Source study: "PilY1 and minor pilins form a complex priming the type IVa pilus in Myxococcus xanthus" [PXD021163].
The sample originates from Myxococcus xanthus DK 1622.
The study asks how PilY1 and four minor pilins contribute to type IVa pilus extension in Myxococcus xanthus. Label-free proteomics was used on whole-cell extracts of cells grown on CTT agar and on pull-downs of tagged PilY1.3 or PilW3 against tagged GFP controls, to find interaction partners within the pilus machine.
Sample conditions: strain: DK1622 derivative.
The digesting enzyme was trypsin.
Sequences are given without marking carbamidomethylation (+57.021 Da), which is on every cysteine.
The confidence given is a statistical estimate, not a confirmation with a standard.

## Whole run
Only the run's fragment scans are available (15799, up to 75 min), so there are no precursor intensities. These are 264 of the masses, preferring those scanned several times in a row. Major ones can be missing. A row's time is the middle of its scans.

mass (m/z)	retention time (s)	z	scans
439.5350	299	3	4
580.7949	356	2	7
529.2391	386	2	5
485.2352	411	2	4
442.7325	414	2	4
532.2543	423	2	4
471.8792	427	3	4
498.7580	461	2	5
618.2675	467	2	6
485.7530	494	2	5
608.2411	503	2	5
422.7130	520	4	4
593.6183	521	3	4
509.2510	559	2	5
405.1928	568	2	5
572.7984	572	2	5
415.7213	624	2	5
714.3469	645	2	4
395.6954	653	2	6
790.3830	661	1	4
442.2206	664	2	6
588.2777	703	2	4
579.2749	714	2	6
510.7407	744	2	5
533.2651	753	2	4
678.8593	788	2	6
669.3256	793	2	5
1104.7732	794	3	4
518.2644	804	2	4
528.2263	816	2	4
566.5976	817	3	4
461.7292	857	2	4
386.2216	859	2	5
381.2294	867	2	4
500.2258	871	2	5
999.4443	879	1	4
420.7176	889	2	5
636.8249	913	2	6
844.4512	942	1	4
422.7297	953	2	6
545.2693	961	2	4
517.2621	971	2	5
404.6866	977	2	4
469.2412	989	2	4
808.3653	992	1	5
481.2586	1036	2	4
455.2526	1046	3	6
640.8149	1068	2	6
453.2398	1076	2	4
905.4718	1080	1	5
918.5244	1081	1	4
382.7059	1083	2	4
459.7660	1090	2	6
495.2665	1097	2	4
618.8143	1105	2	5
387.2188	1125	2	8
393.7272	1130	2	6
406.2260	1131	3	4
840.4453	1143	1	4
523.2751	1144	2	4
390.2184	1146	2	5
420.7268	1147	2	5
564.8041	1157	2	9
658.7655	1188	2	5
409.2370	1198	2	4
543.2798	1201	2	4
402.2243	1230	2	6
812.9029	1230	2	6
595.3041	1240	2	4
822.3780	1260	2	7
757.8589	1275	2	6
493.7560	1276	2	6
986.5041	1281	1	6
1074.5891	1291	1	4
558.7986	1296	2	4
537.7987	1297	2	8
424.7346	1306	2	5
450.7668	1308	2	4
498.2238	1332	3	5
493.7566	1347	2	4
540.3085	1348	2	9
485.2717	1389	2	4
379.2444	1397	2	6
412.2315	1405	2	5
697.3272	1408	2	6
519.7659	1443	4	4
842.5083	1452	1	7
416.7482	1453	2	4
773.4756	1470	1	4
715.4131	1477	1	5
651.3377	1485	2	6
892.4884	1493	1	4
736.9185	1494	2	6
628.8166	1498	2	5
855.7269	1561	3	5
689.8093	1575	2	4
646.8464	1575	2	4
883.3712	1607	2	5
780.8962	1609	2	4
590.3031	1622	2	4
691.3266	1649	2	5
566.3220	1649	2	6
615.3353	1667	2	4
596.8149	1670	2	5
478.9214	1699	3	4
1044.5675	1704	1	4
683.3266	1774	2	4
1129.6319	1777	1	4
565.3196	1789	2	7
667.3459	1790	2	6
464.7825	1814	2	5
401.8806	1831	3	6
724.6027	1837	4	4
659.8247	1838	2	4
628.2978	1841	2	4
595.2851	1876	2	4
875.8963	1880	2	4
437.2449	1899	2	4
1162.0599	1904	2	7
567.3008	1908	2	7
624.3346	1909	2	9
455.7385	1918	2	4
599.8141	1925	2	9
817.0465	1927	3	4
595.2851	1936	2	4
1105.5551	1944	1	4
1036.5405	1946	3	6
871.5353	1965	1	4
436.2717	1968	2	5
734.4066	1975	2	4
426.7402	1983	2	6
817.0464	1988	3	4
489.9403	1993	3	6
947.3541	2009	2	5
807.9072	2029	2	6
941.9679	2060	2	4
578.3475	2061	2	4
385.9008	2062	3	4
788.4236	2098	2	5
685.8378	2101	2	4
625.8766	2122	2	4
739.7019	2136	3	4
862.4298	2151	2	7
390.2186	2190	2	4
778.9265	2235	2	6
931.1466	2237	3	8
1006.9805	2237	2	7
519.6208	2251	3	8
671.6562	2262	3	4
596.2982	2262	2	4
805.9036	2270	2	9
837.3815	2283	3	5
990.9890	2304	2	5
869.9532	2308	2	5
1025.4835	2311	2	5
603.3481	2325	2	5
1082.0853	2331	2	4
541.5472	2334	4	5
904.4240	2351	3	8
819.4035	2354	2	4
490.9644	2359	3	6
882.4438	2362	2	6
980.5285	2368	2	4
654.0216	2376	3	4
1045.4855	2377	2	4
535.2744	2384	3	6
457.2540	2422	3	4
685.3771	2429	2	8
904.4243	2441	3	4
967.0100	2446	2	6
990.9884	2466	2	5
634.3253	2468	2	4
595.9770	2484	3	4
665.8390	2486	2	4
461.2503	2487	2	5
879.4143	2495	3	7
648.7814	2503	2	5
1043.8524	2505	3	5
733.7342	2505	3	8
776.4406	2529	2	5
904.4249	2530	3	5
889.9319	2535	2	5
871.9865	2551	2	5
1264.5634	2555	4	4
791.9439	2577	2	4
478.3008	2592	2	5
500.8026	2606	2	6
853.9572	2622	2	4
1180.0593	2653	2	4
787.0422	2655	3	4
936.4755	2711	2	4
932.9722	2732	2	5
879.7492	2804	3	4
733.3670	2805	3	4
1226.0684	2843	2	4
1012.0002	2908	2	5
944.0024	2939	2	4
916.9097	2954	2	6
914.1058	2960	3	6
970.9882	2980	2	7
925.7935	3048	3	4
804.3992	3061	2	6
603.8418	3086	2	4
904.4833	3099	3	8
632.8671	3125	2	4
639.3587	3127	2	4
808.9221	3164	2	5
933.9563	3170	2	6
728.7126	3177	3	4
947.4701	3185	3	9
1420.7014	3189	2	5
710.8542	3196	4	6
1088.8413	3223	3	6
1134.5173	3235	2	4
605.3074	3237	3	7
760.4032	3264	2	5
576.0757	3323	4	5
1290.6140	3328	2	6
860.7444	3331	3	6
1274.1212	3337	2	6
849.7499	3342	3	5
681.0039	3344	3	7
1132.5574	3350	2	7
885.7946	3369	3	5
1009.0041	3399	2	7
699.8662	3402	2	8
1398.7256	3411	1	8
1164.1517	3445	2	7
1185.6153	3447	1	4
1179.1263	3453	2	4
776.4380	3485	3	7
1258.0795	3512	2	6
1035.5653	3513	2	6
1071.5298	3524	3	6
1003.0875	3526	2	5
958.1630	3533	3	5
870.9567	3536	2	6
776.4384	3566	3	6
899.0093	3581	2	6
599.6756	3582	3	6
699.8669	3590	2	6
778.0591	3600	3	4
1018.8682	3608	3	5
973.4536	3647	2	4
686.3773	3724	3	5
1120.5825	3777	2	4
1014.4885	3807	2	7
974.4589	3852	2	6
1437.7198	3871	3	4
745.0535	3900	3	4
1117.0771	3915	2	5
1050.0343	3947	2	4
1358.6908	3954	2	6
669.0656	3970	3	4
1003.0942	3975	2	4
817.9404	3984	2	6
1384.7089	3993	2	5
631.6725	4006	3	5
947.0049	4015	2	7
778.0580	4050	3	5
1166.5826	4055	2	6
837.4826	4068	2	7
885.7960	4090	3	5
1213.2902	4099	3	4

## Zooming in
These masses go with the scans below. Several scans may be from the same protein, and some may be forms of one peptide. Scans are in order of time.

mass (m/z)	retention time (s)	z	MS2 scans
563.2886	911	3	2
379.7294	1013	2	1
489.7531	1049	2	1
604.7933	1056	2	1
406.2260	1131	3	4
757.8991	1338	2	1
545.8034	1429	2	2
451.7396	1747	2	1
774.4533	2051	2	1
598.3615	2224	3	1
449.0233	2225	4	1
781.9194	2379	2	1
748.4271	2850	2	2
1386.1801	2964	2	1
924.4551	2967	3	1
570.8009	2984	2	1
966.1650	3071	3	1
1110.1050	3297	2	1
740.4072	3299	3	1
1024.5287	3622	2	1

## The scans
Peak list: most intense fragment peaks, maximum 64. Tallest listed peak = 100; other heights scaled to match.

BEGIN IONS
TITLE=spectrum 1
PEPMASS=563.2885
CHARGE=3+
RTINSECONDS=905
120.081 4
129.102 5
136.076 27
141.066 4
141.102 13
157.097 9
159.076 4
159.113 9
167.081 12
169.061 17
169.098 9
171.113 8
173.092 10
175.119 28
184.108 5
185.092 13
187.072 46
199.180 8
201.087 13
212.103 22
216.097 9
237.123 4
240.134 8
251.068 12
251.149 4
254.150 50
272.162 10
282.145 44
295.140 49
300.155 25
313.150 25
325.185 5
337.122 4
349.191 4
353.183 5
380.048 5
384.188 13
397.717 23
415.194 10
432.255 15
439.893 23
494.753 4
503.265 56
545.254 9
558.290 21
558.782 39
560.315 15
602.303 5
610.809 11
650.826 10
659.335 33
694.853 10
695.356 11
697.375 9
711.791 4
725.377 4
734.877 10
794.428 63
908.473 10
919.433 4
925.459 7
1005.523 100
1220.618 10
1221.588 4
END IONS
Leading candidate: EGIAPSQPNPHQSGLR (prob. 0.99)
Source protein: DUF4178 domain-containing protein (MXAN_1181, Q1DD33)
Explained peaks: 175.12 y1 | 432.26 y4 | 560.32 y5 | 697.38 y6 | 349.19 y6^2+ | 794.43 y7 | 397.72 y7^2+ | 908.47 y8 | 1005.52 y9 | 503.27 y9^2+ | 1220.62 y11 | 610.81 y11^2+ | 659.34 y12^2+ | 694.85 y13^2+ | 187.07 b2 | 300.16 b3 | 494.75 y9-NH3^2+ | 558.29 y10-H2O^2+ | 558.78 y10-NH3^2+ | 602.30 y11-NH3^2+ | 650.83 y12-NH3^2+ | 169.06 b2-H2O | 282.15 b3-H2O | 353.18 b4-H2O | 159.08 a2 | 272.16 a3 | 141.10 int AP-CO | 157.10 int PS-CO | 167.08 int PS-H2O | 169.10 int AP | 171.11 int GI | 184.11 int PN-CO | 185.09 int PS | 212.10 int PN | 216.10 int SQ | 295.14 int PSQ-H2O | 313.15 int PSQ | 384.19 int APSQ | 695.36 y13^2+ iso1

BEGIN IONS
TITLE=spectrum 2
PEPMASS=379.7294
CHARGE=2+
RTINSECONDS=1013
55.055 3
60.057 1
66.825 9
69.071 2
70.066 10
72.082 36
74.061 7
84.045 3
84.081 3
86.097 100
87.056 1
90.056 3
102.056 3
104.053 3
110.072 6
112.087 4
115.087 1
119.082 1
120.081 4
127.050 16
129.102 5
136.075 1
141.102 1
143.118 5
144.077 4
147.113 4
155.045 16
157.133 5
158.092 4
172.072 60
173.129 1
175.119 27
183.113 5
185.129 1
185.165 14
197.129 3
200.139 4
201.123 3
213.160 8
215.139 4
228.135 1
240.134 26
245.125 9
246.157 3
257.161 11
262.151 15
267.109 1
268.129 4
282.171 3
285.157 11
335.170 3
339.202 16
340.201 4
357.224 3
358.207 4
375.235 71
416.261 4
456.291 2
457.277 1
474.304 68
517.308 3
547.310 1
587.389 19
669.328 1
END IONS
Leading candidate: GNIVLSR (prob. 0.99)
Source protein: Small ribosomal subunit protein bS1 (rpsA, Q1D5U8)
Explained peaks: 175.12 y1 | 262.15 y2 | 375.24 y3 | 474.30 y4 | 587.39 y5 | 172.07 b2 | 285.16 b3 | 158.09 y1-NH3 | 245.13 y2-NH3 | 357.22 y3-H2O | 358.21 y3-NH3 | 456.29 y4-H2O | 457.28 y4-NH3 | 155.05 b2-NH3 | 268.13 b3-NH3 | 144.08 a2 | 257.16 a3 | 173.13 int LS-CO | 183.11 int LS-H2O | 185.17 int IV-CO | 200.14 int NI-CO | 201.12 int LS | 213.16 int IV | 228.14 int NI | 72.08 imm(V) | 86.10 imm(L/I) | 87.06 imm(N) | 112.09 imm(R-NH3)

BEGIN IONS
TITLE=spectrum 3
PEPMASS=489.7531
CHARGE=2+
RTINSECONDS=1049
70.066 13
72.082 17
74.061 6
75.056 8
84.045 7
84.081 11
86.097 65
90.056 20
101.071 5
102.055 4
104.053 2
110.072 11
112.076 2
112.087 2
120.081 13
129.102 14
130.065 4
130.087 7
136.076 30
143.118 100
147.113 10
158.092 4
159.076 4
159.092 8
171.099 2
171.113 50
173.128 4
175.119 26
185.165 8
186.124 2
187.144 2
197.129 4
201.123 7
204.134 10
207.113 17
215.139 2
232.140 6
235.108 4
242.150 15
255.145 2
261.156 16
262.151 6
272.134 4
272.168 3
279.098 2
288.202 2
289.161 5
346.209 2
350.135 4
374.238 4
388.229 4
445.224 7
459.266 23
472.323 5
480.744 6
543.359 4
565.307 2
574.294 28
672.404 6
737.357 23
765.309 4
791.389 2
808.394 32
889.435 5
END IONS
Leading candidate: GIAYDAVNR (prob. 0.99)
Source protein: Lipoprotein (MXAN_2866, Q1D8E6)
Explained peaks: 175.12 y1 | 289.16 y2 | 388.23 y3 | 459.27 y4 | 574.29 y5 | 737.36 y6 | 808.39 y7 | 171.11 b2 | 242.15 b3 | 158.09 y1-NH3 | 272.13 y2-NH3 | 143.12 a2 | 480.74 prec-H2O^2+ | 207.11 int AY-CO | 235.11 int AY | 279.10 int YD | 350.14 int AYD | 72.08 imm(V) | 86.10 imm(L/I) | 112.09 imm(R-NH3) | 136.08 imm(Y)

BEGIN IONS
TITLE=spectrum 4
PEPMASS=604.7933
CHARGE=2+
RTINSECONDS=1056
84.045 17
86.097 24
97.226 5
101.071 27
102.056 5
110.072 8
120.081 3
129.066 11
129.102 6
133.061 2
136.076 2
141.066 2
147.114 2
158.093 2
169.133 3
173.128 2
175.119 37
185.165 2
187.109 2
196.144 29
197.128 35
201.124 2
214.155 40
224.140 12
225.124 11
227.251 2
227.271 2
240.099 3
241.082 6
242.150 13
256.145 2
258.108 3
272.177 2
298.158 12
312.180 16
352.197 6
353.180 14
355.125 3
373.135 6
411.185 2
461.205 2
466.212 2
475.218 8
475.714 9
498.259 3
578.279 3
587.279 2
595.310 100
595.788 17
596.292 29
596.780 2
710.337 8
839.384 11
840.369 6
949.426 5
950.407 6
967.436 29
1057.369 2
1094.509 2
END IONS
Leading candidate: QIQEDPWHR (prob. 0.99)
Source protein: Small ribosomal subunit protein bS1 (rpsA, Q1D5U8)
Explained peaks: 175.12 y1 | 312.18 y2 | 498.26 y3 | 595.31 y4 | 298.16 y4^2+ | 710.34 y5 | 839.38 y6 | 967.44 y7 | 242.15 b2 | 158.09 y1-NH3 | 578.28 y4-NH3 | 411.19 y6-H2O^2+ | 949.43 y7-H2O | 950.41 y7-NH3 | 475.22 y7-H2O^2+ | 475.71 y7-NH3^2+ | 224.14 b2-H2O | 225.12 b2-NH3 | 352.20 b3-H2O | 353.18 b3-NH3 | 101.07 a1 | 214.16 a2 | 595.79 prec-H2O^2+ | 596.29 prec-NH3^2+ | 240.10 int QE-H2O | 258.11 int QE | 355.13 int QED-H2O | 373.14 int QED | 84.05 imm(E-H2O) | 86.10 imm(L/I) | 102.06 imm(E) | 110.07 imm(H)

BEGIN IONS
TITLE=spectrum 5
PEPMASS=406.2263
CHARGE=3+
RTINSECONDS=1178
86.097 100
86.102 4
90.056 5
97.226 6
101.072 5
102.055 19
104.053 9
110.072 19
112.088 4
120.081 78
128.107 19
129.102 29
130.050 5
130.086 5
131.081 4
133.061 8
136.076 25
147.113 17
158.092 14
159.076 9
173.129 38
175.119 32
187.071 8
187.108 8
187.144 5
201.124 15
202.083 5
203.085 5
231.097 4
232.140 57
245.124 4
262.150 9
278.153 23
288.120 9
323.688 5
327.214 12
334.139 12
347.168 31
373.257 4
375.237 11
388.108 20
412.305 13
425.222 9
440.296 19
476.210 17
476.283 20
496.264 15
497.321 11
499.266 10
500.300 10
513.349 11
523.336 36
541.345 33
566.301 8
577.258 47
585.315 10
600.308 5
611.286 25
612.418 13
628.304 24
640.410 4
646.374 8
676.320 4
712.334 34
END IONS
Leading candidate: RIGLTVTEDGR (prob. 0.99)
Source protein: Lipoprotein (MXAN_2866, Q1D8E6)
Explained peaks: 175.12 y1 | 232.14 y2 | 347.17 y3 | 476.21 y4 | 577.26 y5 | 676.32 y6 | 327.21 b3 | 440.30 b4 | 541.35 b5 | 640.41 b6 | 158.09 y1-NH3 | 523.34 b5-H2O | 412.31 a4 | 513.35 a5 | 612.42 a6 | 86.10 imm(L/I) | 102.06 imm(E) | 112.09 imm(R-NH3)
Likely also present: GRVEGELTLSR [z=3] - 262.15 y2 | 375.24 y3 | 476.28 y4 | 499.27 b5 | 628.30 b6

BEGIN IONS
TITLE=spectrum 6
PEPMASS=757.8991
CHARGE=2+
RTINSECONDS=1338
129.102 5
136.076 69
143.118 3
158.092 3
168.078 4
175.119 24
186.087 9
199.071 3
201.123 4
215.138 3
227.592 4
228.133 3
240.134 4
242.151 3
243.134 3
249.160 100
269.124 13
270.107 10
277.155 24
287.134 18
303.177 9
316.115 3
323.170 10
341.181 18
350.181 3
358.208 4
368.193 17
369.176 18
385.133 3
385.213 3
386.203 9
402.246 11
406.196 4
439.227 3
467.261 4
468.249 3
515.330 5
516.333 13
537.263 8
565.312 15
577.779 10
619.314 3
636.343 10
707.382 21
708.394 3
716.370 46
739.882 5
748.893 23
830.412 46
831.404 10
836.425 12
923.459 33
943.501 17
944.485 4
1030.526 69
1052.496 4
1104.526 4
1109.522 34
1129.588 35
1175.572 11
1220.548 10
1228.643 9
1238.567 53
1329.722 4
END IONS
Leading candidate: QGTVVSINPSTGAQR (prob. 0.99)
Source protein: Lipoprotein (MXAN_2866, Q1D8E6)
Explained peaks: 175.12 y1 | 303.18 y2 | 619.31 y6 | 716.37 y7 | 830.41 y8 | 943.50 y9 | 1030.53 y10 | 1129.59 y11 | 1329.72 y13 | 186.09 b2 | 287.13 b3 | 386.20 b4 | 168.08 b2-H2O | 269.12 b3-H2O | 270.11 b3-NH3 | 368.19 b4-H2O | 369.18 b4-NH3 | 467.26 b5-H2O | 468.25 b5-NH3 | 158.09 a2 | 358.21 a4 | 748.89 prec-H2O^2+ | 201.12 int TV | 228.13 int IN
Likely also present: YIEGESEAAYVQR [z=2] - 277.16 b2 | 402.25 y3 | 406.20 b3 | 565.31 y4 | 636.34 y5 | 707.38 y6 | 836.43 y7 | 923.46 y8 | 1052.50 y9 | 1109.52 y10 | 1238.57 y11

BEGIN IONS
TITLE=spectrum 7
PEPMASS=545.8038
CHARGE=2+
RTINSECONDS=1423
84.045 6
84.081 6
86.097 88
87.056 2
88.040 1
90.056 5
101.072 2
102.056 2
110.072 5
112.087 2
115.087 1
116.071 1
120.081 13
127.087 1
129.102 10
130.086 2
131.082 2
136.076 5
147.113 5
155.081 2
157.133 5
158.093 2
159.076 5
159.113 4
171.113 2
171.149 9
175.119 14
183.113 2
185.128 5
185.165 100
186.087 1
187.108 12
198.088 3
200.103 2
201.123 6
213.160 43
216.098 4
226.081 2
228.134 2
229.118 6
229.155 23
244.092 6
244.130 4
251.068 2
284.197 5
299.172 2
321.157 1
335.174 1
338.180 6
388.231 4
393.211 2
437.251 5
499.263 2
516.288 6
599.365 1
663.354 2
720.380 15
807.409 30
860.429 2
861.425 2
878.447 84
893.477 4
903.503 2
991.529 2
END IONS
Leading candidate: VIASGFQNVR (prob. 0.99)
Source protein: Lipoprotein (MXAN_2866, Q1D8E6)
Explained peaks: 175.12 y1 | 388.23 y3 | 516.29 y4 | 663.35 y5 | 720.38 y6 | 807.41 y7 | 878.45 y8 | 991.53 y9 | 213.16 b2 | 284.20 b3 | 158.09 y1-NH3 | 499.26 y4-NH3 | 860.43 y8-H2O | 861.43 y8-NH3 | 185.17 a2 | 131.08 int AS-CO | 157.13 int IA-CO | 159.08 int AS | 185.13 int IA | 198.09 int ASG-H2O | 216.10 int ASG | 84.05 imm(Q-NH3) | 86.10 imm(L/I) | 87.06 imm(N) | 101.07 imm(Q) | 112.09 imm(R-NH3) | 120.08 imm(F)

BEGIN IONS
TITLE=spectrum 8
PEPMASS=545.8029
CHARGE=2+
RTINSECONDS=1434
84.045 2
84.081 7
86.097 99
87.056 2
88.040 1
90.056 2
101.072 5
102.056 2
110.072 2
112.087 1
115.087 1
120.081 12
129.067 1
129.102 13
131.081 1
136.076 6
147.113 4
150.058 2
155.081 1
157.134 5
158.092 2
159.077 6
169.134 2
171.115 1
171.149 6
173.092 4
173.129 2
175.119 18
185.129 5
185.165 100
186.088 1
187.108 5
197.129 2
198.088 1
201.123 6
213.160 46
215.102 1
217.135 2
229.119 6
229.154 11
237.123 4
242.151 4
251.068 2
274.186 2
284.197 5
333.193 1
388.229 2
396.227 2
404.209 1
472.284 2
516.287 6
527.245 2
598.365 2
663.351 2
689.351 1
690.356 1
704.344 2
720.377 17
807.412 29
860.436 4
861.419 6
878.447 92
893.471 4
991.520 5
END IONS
Same precursor as scan 7 and at about the same time. The peaks in common include that scan's y1, y3, y4, y5, y6, y7, y8 and y9.
Leading candidate: VIASGFQNVR (prob. 0.99)
Source protein: Lipoprotein (MXAN_2866, Q1D8E6)
Explained peaks: 175.12 y1 | 274.19 y2 | 388.23 y3 | 516.29 y4 | 663.35 y5 | 720.38 y6 | 807.41 y7 | 404.21 y7^2+ | 878.45 y8 | 991.52 y9 | 213.16 b2 | 284.20 b3 | 158.09 y1-NH3 | 860.44 y8-H2O | 861.42 y8-NH3 | 185.17 a2 | 131.08 int AS-CO | 157.13 int IA-CO | 159.08 int AS | 185.13 int IA | 84.05 imm(Q-NH3) | 86.10 imm(L/I) | 87.06 imm(N) | 101.07 imm(Q) | 112.09 imm(R-NH3) | 120.08 imm(F)

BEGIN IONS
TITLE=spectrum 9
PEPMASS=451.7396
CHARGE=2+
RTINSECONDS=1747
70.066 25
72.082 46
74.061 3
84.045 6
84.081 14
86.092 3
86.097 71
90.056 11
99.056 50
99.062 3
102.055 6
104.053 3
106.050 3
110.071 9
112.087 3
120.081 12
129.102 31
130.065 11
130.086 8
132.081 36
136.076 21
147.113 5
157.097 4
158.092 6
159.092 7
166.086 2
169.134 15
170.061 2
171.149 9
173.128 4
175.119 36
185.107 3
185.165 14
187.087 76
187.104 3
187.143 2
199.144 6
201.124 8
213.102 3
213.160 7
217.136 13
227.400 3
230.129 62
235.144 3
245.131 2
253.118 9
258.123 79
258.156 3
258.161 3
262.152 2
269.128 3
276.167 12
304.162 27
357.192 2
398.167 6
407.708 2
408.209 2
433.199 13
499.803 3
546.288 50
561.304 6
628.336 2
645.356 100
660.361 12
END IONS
Leading candidate: AWVIEER (prob. 0.98)
Source protein: DUF4178 domain-containing protein (MXAN_1181, Q1DD33)
Explained peaks: 175.12 y1 | 304.16 y2 | 546.29 y4 | 645.36 y5 | 258.12 b2 | 357.19 b3 | 158.09 y1-NH3 | 628.34 y5-NH3 | 407.71 y6-NH3^2+ | 230.13 a2 | 185.17 int VI-CO | 213.16 int VI | 72.08 imm(V) | 84.05 imm(E-H2O) | 86.10 imm(L/I) | 102.06 imm(E) | 112.09 imm(R-NH3) | 159.09 imm(W) | 408.21 y6-NH3^2+ iso1

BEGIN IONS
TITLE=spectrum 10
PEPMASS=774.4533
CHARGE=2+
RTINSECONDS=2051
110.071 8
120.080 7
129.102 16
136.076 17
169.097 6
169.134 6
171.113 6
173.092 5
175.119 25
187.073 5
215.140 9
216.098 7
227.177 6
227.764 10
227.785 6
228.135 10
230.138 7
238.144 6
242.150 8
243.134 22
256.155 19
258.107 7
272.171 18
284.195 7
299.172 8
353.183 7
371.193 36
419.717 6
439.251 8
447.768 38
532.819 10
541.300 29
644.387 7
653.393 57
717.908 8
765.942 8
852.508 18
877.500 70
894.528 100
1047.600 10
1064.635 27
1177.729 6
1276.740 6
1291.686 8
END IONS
Leading candidate: LEQLGIPAGQLRPR (prob. 0.99)
Source protein: DUF4178 domain-containing protein (MXAN_1181, Q1DD33)
Explained peaks: 175.12 y1 | 272.17 y2 | 894.53 y8 | 447.77 y8^2+ | 1064.64 y10 | 532.82 y10^2+ | 653.39 y12^2+ | 717.91 y13^2+ | 243.13 b2 | 371.19 b3 | 541.30 b5 | 1276.74 b12 | 877.50 y8-NH3 | 439.25 y8-NH3^2+ | 1047.60 y10-NH3 | 353.18 b3-H2O | 215.14 a2 | 765.94 prec-NH3^2+ | 169.10 int PA | 171.11 int LG | 242.15 int QL | 258.11 int EQ | 284.20 int LGI | 299.17 int QLG

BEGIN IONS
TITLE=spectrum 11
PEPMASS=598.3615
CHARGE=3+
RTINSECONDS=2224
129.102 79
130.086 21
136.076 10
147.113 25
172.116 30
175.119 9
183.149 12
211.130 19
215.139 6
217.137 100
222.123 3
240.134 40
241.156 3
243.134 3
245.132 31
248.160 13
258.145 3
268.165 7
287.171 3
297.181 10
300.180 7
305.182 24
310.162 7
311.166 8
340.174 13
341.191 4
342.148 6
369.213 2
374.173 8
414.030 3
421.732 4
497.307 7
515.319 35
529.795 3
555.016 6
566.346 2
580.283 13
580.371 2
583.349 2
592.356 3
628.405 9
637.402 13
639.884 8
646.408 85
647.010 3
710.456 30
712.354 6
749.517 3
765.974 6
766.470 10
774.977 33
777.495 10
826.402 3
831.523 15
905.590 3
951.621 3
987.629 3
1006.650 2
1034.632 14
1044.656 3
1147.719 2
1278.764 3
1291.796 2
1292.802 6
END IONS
Leading candidate: MLEKPSRPLIIPLGTK (prob. 0.70); else MLEKPSRPLLIPLGTK (prob. 0.30)
Source protein: DUF4178 domain-containing protein (MXAN_1181, Q1DD33)
Explained peaks for the leading candidate: 147.11 y1 | 248.16 y2 | 305.18 y3 | 515.32 y5 | 628.41 y6 | 951.62 y9 | 646.41 y12^2+ | 710.46 y13^2+ | 774.98 y14^2+ | 831.52 y15^2+ | 245.13 b2 | 374.17 b3 | 421.73 b7^2+ | 1278.76 b11 | 639.88 b11^2+ | 129.10 y1-H2O | 130.09 y1-NH3 | 287.17 y3-H2O | 497.31 y5-H2O | 637.40 y12-H2O^2+ | 765.97 y14-H2O^2+ | 766.47 y14-NH3^2+ | 217.14 a2 | 592.36 prec-H2O^3+ | 215.14 int LE-CO | 240.13 int EK-H2O | 243.13 int LE | 258.15 int EK | 268.17 int PLG | 341.19 int PSR | 369.21 int PLGT

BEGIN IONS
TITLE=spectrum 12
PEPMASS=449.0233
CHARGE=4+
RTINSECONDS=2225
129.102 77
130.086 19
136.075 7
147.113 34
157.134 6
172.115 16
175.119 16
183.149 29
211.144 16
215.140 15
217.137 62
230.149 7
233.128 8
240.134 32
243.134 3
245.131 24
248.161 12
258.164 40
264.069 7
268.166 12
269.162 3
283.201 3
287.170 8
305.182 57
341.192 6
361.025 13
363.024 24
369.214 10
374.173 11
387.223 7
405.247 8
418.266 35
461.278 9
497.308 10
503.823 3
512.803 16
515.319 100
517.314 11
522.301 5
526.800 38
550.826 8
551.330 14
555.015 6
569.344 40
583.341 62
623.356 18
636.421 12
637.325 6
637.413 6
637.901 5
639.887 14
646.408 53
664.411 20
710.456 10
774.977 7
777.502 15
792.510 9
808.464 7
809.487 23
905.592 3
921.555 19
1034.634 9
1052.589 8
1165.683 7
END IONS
Leading candidate: MLEKPSRPLIIPLGTK (prob. 0.70); else MLEKPSRPLLIPLGTK (prob. 0.30)
Source protein: DUF4178 domain-containing protein (MXAN_1181, Q1DD33)
Explained peaks for the leading candidate: 147.11 y1 | 248.16 y2 | 305.18 y3 | 418.27 y4 | 515.32 y5 | 258.16 y5^2+ | 646.41 y12^2+ | 710.46 y13^2+ | 774.98 y14^2+ | 245.13 b2 | 374.17 b3 | 1052.59 b9 | 526.80 b9^2+ | 1165.68 b10 | 583.34 b10^2+ | 639.89 b11^2+ | 129.10 y1-H2O | 130.09 y1-NH3 | 230.15 y2-H2O | 287.17 y3-H2O | 497.31 y5-H2O | 637.90 y12-NH3^2+ | 217.14 a2 | 183.15 int PL-CO | 211.14 int PL | 215.14 int LE-CO | 243.13 int LE | 268.17 int PLG | 341.19 int PSR | 369.21 int PLGT | 551.33 int PSRPL | 664.41 int PSRPLI

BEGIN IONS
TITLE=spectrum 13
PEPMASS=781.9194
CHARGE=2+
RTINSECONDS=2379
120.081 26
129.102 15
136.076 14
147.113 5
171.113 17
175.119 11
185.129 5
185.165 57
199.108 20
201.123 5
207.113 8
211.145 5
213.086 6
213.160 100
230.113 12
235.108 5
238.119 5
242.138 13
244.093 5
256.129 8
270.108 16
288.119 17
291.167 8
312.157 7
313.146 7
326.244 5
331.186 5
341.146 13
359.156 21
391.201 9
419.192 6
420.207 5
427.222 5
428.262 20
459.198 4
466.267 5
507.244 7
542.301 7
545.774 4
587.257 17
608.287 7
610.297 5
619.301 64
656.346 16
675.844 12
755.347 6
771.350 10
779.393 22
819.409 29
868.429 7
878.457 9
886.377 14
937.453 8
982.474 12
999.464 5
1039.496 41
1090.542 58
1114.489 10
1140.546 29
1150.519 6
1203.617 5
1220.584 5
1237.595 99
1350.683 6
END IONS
Leading candidate: VLLPTGYYNNPGVR (prob. 0.99)
Source protein: Esterase (MXAN_4935, Q1D2N2)
Explained peaks: 175.12 y1 | 428.26 y4 | 542.30 y5 | 656.35 y6 | 819.41 y7 | 982.47 y8 | 1039.50 y9 | 1140.55 y10 | 1237.60 y11 | 619.30 y11^2+ | 1350.68 y12 | 675.84 y12^2+ | 213.16 b2 | 326.24 b3 | 610.30 y11-H2O^2+ | 185.17 a2 | 171.11 int PT-CO | 199.11 int PT | 211.15 int LP | 238.12 int PTG-H2O | 256.13 int PTG | 419.19 int PTGY | 136.08 imm(Y)
Likely also present: ESAALPDVPTDATFK [z=2] - 147.11 y1 | 288.12 b3 | 359.16 b4 | 466.27 y4 | 779.39 y7 | 878.46 y8 | 1090.54 y10

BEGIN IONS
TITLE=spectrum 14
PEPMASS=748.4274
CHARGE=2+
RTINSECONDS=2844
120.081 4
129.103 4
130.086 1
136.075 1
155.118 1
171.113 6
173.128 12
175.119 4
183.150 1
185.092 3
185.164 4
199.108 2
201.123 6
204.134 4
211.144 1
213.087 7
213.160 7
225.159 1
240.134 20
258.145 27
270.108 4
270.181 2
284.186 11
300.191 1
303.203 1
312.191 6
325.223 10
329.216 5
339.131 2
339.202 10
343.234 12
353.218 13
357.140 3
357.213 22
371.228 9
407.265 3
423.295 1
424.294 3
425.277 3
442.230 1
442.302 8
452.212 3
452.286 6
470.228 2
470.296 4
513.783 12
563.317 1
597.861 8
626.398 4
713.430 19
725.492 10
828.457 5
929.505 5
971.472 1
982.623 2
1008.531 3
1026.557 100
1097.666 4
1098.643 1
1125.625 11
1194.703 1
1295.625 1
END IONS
Leading candidate: IGSIVPTDSPLQLR (prob. 0.99)
Source protein: DUF4178 domain-containing protein (MXAN_1181, Q1DD33)
Explained peaks: 175.12 y1 | 626.40 y5 | 713.43 y6 | 828.46 y7 | 929.51 y8 | 1026.56 y9 | 513.78 y9^2+ | 1125.63 y10 | 563.32 y10^2+ | 171.11 b2 | 258.15 b3 | 371.23 b4 | 470.30 b5 | 240.13 b3-H2O | 353.22 b4-H2O | 452.29 b5-H2O | 343.23 a4 | 442.30 a5 | 173.13 int SI-CO | 183.15 int PL-CO | 185.09 int SP | 185.16 int IV-CO | 199.11 int PT | 201.12 int SI | 211.14 int PL | 213.16 int IV | 300.19 int SIV | 339.20 int PLQ | 357.21 int GSIV

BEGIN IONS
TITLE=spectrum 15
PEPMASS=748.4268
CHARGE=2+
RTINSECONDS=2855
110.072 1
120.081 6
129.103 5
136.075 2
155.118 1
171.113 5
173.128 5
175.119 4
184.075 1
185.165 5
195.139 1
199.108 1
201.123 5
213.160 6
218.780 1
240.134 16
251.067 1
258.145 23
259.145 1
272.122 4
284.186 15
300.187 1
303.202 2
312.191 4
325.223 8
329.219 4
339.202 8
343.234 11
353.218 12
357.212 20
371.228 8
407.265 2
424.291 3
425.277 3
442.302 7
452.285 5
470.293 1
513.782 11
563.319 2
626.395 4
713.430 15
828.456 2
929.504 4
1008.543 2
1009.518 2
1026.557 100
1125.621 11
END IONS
The same precursor as scan 14 and at about the same time. Recurring here: scan 14's y5, y6, y7, y8, y9, y9^2+, y10 and y10^2+.
Leading candidate: IGSIVPTDSPLQLR (prob. 0.99)
Source protein: DUF4178 domain-containing protein (MXAN_1181, Q1DD33)
Explained peaks: 175.12 y1 | 626.40 y5 | 713.43 y6 | 828.46 y7 | 929.50 y8 | 1026.56 y9 | 513.78 y9^2+ | 1125.62 y10 | 563.32 y10^2+ | 171.11 b2 | 258.15 b3 | 371.23 b4 | 470.29 b5 | 1008.54 y9-H2O | 240.13 b3-H2O | 353.22 b4-H2O | 452.29 b5-H2O | 343.23 a4 | 442.30 a5 | 173.13 int SI-CO | 185.17 int IV-CO | 199.11 int PT | 201.12 int SI | 213.16 int IV | 339.20 int PLQ | 357.21 int GSIV

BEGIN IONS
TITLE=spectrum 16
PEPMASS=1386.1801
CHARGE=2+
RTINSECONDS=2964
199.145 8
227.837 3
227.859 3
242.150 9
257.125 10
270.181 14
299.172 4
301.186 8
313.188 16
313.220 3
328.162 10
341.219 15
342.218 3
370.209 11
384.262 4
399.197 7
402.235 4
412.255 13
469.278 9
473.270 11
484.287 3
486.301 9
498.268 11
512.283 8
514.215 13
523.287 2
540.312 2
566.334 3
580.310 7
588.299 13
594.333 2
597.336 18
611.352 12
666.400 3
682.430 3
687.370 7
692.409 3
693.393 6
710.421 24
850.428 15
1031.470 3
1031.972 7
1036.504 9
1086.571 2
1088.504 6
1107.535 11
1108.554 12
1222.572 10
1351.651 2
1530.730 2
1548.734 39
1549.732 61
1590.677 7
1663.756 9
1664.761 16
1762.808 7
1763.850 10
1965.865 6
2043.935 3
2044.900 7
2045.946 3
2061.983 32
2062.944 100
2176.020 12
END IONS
Leading candidate: VVAAAGQLPSDVDPTQDAWYVDATGPK (prob. 0.99)
Source protein: DUF4178 domain-containing protein (MXAN_1181, Q1DD33)
Explained peaks: 301.19 y3 | 402.24 y4 | 473.27 y5 | 588.30 y6 | 687.37 y7 | 850.43 y8 | 1036.50 y9 | 1107.54 y10 | 1222.57 y11 | 1548.73 y14 | 1663.76 y15 | 1762.81 y16 | 1031.47 y19^2+ | 199.15 b2 | 270.18 b3 | 341.22 b4 | 412.26 b5 | 469.28 b6 | 597.34 b7 | 710.42 b8 | 1530.73 y14-H2O | 2043.94 y19-H2O | 2044.90 y19-NH3 | 580.31 b7-NH3 | 692.41 b8-H2O | 693.39 b8-NH3 | 384.26 a5 | 242.15 int VAA | 257.13 int AGQ | 299.17 int GQL | 313.19 int VAAA | 328.16 int AAGQ | 370.21 int AGQL | 514.22 int PSDVD | 1549.73 y14 iso1 | 1664.76 y15 iso1

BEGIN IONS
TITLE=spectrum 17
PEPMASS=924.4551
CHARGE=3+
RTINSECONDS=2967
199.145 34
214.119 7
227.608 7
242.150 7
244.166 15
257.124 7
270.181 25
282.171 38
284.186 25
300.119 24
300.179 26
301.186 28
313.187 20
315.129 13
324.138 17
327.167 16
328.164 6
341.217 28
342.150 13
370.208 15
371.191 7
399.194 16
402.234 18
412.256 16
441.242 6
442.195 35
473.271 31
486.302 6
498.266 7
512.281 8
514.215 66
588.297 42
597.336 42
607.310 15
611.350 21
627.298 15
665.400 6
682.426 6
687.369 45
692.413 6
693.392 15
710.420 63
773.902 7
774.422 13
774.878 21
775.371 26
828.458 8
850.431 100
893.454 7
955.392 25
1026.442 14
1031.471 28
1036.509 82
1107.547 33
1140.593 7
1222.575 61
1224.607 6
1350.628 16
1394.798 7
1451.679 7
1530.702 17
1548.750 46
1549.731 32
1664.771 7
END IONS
The same neutral mass as scan 16, at another charge and at about the same time. Recurring here: scan 16's y5, y6, y7, y8, y9, y10, y11 and y19^2+.
Leading candidate: VVAAAGQLPSDVDPTQDAWYVDATGPK (prob. 0.99)
Source protein: DUF4178 domain-containing protein (MXAN_1181, Q1DD33)
Explained peaks: 244.17 y2 | 301.19 y3 | 402.23 y4 | 473.27 y5 | 588.30 y6 | 687.37 y7 | 850.43 y8 | 1036.51 y9 | 1107.55 y10 | 1222.58 y11 | 1350.63 y12 | 1451.68 y13 | 1031.47 y19^2+ | 199.15 b2 | 270.18 b3 | 341.22 b4 | 412.26 b5 | 597.34 b7 | 710.42 b8 | 692.41 b8-H2O | 693.39 b8-NH3 | 682.43 a8 | 214.12 int AAA | 242.15 int QL | 257.12 int AGQ | 300.12 int PSD | 313.19 int VAAA | 315.13 int QDA | 327.17 int PTQ | 328.16 int AAGQ | 370.21 int AGQL | 442.20 int DPTQ | 514.22 int PSDVD

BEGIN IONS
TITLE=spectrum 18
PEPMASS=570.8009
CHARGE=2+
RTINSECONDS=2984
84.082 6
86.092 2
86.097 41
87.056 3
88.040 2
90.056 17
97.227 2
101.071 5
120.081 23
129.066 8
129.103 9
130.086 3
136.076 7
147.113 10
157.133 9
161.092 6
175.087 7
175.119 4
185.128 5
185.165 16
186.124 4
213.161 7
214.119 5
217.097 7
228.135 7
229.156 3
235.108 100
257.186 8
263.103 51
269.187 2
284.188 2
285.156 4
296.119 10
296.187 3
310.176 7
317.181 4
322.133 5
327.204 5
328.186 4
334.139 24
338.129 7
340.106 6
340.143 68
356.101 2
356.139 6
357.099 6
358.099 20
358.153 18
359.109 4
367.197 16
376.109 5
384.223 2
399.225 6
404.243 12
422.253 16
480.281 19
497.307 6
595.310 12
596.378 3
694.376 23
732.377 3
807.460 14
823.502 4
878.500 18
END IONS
Leading candidate: DFAIVDIGYK (prob. 0.99)
Source protein: Small ribosomal subunit protein bS1 (rpsA, Q1D5U8)
Explained peaks: 147.11 y1 | 310.18 y2 | 367.20 y3 | 480.28 y4 | 595.31 y5 | 694.38 y6 | 807.46 y7 | 878.50 y8 | 263.10 b2 | 334.14 b3 | 129.10 y1-H2O | 130.09 y1-NH3 | 88.04 a1 | 235.11 a2 | 157.13 int AI-CO | 185.13 int AI | 185.17 int IV-CO | 213.16 int IV | 328.19 int IVD | 399.23 int AIVD | 84.08 imm(K-NH3) | 86.10 imm(L/I) | 120.08 imm(F) | 136.08 imm(Y)

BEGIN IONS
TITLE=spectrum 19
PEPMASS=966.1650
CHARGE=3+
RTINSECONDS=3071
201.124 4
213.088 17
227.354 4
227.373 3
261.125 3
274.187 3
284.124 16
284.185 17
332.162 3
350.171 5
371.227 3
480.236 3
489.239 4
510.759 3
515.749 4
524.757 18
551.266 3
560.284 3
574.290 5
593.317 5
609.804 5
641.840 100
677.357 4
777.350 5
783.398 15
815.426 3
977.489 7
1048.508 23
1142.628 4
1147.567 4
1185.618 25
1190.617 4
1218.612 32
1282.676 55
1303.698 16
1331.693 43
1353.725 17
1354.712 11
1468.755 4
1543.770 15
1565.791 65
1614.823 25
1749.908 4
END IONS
Leading candidate: YRDGEGVSLAVALPDAPPNSTNLGEVVR (prob. 0.90)
Source protein: Lipoprotein (MXAN_2866, Q1D8E6)
Explained peaks: 274.19 y2 | 1185.62 y11 | 593.32 y11^2+ | 1282.68 y12 | 641.84 y12^2+ | 1353.73 y13 | 677.36 y13^2+ | 1468.76 y14 | 1565.79 y15 | 783.40 y15^2+ | 1749.91 y17 | 777.35 b7 | 489.24 b9^2+ | 1048.51 b10 | 524.76 b10^2+ | 1147.57 b11 | 574.29 b11^2+ | 1218.61 b12 | 609.80 b12^2+ | 1331.69 b13 | 1543.77 b15 | 1614.82 b16 | 480.24 b9-H2O^2+ | 515.75 b10-H2O^2+ | 1190.62 a12 | 1303.70 a13 | 201.12 int SL | 213.09 int PD | 284.12 int PDA | 371.23 int VSLA

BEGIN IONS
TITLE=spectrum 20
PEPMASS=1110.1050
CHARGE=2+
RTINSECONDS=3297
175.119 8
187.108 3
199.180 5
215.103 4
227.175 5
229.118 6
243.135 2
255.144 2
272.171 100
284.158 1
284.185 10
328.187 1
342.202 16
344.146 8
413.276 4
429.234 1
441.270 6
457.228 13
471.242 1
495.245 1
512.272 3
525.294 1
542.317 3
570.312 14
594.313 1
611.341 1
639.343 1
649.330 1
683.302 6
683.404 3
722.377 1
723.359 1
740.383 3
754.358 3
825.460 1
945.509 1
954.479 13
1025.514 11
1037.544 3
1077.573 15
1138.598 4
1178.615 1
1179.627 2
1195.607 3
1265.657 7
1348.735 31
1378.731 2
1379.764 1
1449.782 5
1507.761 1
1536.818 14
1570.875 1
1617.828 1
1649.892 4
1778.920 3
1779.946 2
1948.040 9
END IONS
Leading candidate: LIDVEISTPLIAPHAVYDPR (prob. 0.99)
Source protein: Esterase (MXAN_4935, Q1D2N2)
Explained peaks: 175.12 y1 | 272.17 y2 | 649.33 y5 | 954.48 y8 | 1025.51 y9 | 1138.60 y10 | 1348.74 y12 | 1449.78 y13 | 1536.82 y14 | 1649.89 y15 | 825.46 y15^2+ | 227.18 b2 | 342.20 b3 | 441.27 b4 | 570.31 b5 | 1570.88 b15 | 1948.04 b18 | 255.14 y2-NH3 | 199.18 a2 | 413.28 a4 | 542.32 a5 | 187.11 int DV-CO | 215.10 int DV | 229.12 int ID | 243.14 int EI | 328.19 int IDV | 344.15 int DVE | 429.23 int VEIS | 457.23 int IDVE

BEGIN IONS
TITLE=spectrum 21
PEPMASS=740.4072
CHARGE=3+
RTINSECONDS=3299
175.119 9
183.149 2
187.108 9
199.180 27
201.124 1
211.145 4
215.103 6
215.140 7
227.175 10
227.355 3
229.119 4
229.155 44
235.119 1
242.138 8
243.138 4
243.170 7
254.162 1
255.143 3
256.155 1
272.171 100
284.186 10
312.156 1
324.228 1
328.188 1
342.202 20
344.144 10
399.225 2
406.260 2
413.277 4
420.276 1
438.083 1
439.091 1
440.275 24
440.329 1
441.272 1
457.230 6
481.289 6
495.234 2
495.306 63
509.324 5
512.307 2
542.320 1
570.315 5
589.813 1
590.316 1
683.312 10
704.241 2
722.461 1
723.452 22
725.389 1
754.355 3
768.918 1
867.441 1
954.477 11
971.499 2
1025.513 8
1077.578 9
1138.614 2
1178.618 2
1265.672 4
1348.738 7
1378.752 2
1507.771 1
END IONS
Same neutral mass as scan 20, in a different charge state and at about the same time. Recurring here: that scan's b4, b5, y1, y2, y8, y9, y10 and y12.
Leading candidate: LIDVEISTPLIAPHAVYDPR (prob. 0.99)
Source protein: Esterase (MXAN_4935, Q1D2N2)
Explained peaks: 175.12 y1 | 272.17 y2 | 954.48 y8 | 1025.51 y9 | 1138.61 y10 | 1348.74 y12 | 725.39 y13^2+ | 768.92 y14^2+ | 227.18 b2 | 342.20 b3 | 441.27 b4 | 570.32 b5 | 254.16 y2-H2O | 255.14 y2-NH3 | 199.18 a2 | 413.28 a4 | 542.32 a5 | 324.23 int PLI | 328.19 int IDV | 344.14 int DVE | 399.23 int ISTP | 457.23 int IDVE | 683.31 int PHAVYD

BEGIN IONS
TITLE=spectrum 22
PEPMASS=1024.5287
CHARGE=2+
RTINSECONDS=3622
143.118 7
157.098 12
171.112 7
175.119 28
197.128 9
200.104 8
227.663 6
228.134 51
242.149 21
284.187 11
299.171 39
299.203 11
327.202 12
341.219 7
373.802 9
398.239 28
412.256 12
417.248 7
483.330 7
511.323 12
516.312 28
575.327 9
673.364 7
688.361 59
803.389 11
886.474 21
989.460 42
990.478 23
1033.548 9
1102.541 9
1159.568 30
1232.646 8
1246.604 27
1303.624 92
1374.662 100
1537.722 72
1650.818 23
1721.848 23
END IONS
Leading candidate: GVAVALYAGSGIWDGDVLER (prob. 0.99)
Source protein: Esterase (MXAN_4935, Q1D2N2)
Explained peaks: 175.12 y1 | 417.25 y3 | 516.31 y4 | 688.36 y6 | 803.39 y7 | 989.46 y8 | 1102.54 y9 | 1159.57 y10 | 1246.60 y11 | 1303.62 y12 | 1374.66 y13 | 1537.72 y14 | 1650.82 y15 | 1721.85 y16 | 157.10 b2 | 228.13 b3 | 327.20 b4 | 398.24 b5 | 511.32 b6 | 483.33 a6 | 143.12 int VA-CO | 171.11 int VA | 242.15 int AVA | 341.22 int VAVA

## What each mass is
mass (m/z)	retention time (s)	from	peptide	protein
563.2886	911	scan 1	EGIAPSQPNPHQSGLR	DUF4178 domain-containing protein (Q1DD33)
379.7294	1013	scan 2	GNIVLSR	rpsA
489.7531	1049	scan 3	GIAYDAVNR	Lipoprotein (Q1D8E6)
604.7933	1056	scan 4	QIQEDPWHR	rpsA
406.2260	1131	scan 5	RIGLTVTEDGR	Lipoprotein (Q1D8E6)
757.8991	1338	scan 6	QGTVVSINPSTGAQR	Lipoprotein (Q1D8E6)
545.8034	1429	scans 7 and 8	VIASGFQNVR	Lipoprotein (Q1D8E6)
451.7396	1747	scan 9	AWVIEER	DUF4178 domain-containing protein (Q1DD33)
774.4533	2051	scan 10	LEQLGIPAGQLRPR	DUF4178 domain-containing protein (Q1DD33)
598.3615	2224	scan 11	MLEKPSRPLIIPLGTK (I or L uncertain)	DUF4178 domain-containing protein (Q1DD33)
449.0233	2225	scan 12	MLEKPSRPLIIPLGTK (I or L uncertain)	DUF4178 domain-containing protein (Q1DD33)
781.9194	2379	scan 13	VLLPTGYYNNPGVR	Esterase (Q1D2N2)
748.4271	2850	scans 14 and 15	IGSIVPTDSPLQLR	DUF4178 domain-containing protein (Q1DD33)
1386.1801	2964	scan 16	VVAAAGQLPSDVDPTQDAWYVDATGPK	DUF4178 domain-containing protein (Q1DD33)
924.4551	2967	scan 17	VVAAAGQLPSDVDPTQDAWYVDATGPK	DUF4178 domain-containing protein (Q1DD33)
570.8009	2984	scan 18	DFAIVDIGYK	rpsA
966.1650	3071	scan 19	YRDGEGVSLAVALPDAPPNSTNLGEVVR	Lipoprotein (Q1D8E6)
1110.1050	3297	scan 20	LIDVEISTPLIAPHAVYDPR	Esterase (Q1D2N2)
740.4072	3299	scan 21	LIDVEISTPLIAPHAVYDPR	Esterase (Q1D2N2)
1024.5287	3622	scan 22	GVAVALYAGSGIWDGDVLER	Esterase (Q1D2N2)

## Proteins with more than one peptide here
- Scans 1, 9, 10, 11, 12, 14, 15, 16 and 17: 6 peptides of DUF4178 domain-containing protein (MXAN_1181, Q1DD33). These scans cover residues 45-58, 134-140, 145-171, 196-209, 259-274 and 424-439 of its 631 residues.
- Scans 2, 4 and 18: 3 peptides of Small ribosomal subunit protein bS1 (rpsA, Q1D5U8). These scans cover residues 51-60, 180-186 and 277-285 of its 570 residues.
- Scans 3, 5, 6, 7, 8 and 19: 5 peptides of Lipoprotein (MXAN_2866, Q1D8E6). These scans cover residues 69-96, 136-146 and 239-272 of its 297 residues.
- Scans 13, 20, 21 and 22: 3 peptides of Esterase (MXAN_4935, Q1D2N2). These scans cover residues 113-132, 137-150 and 318-337 of its 401 residues.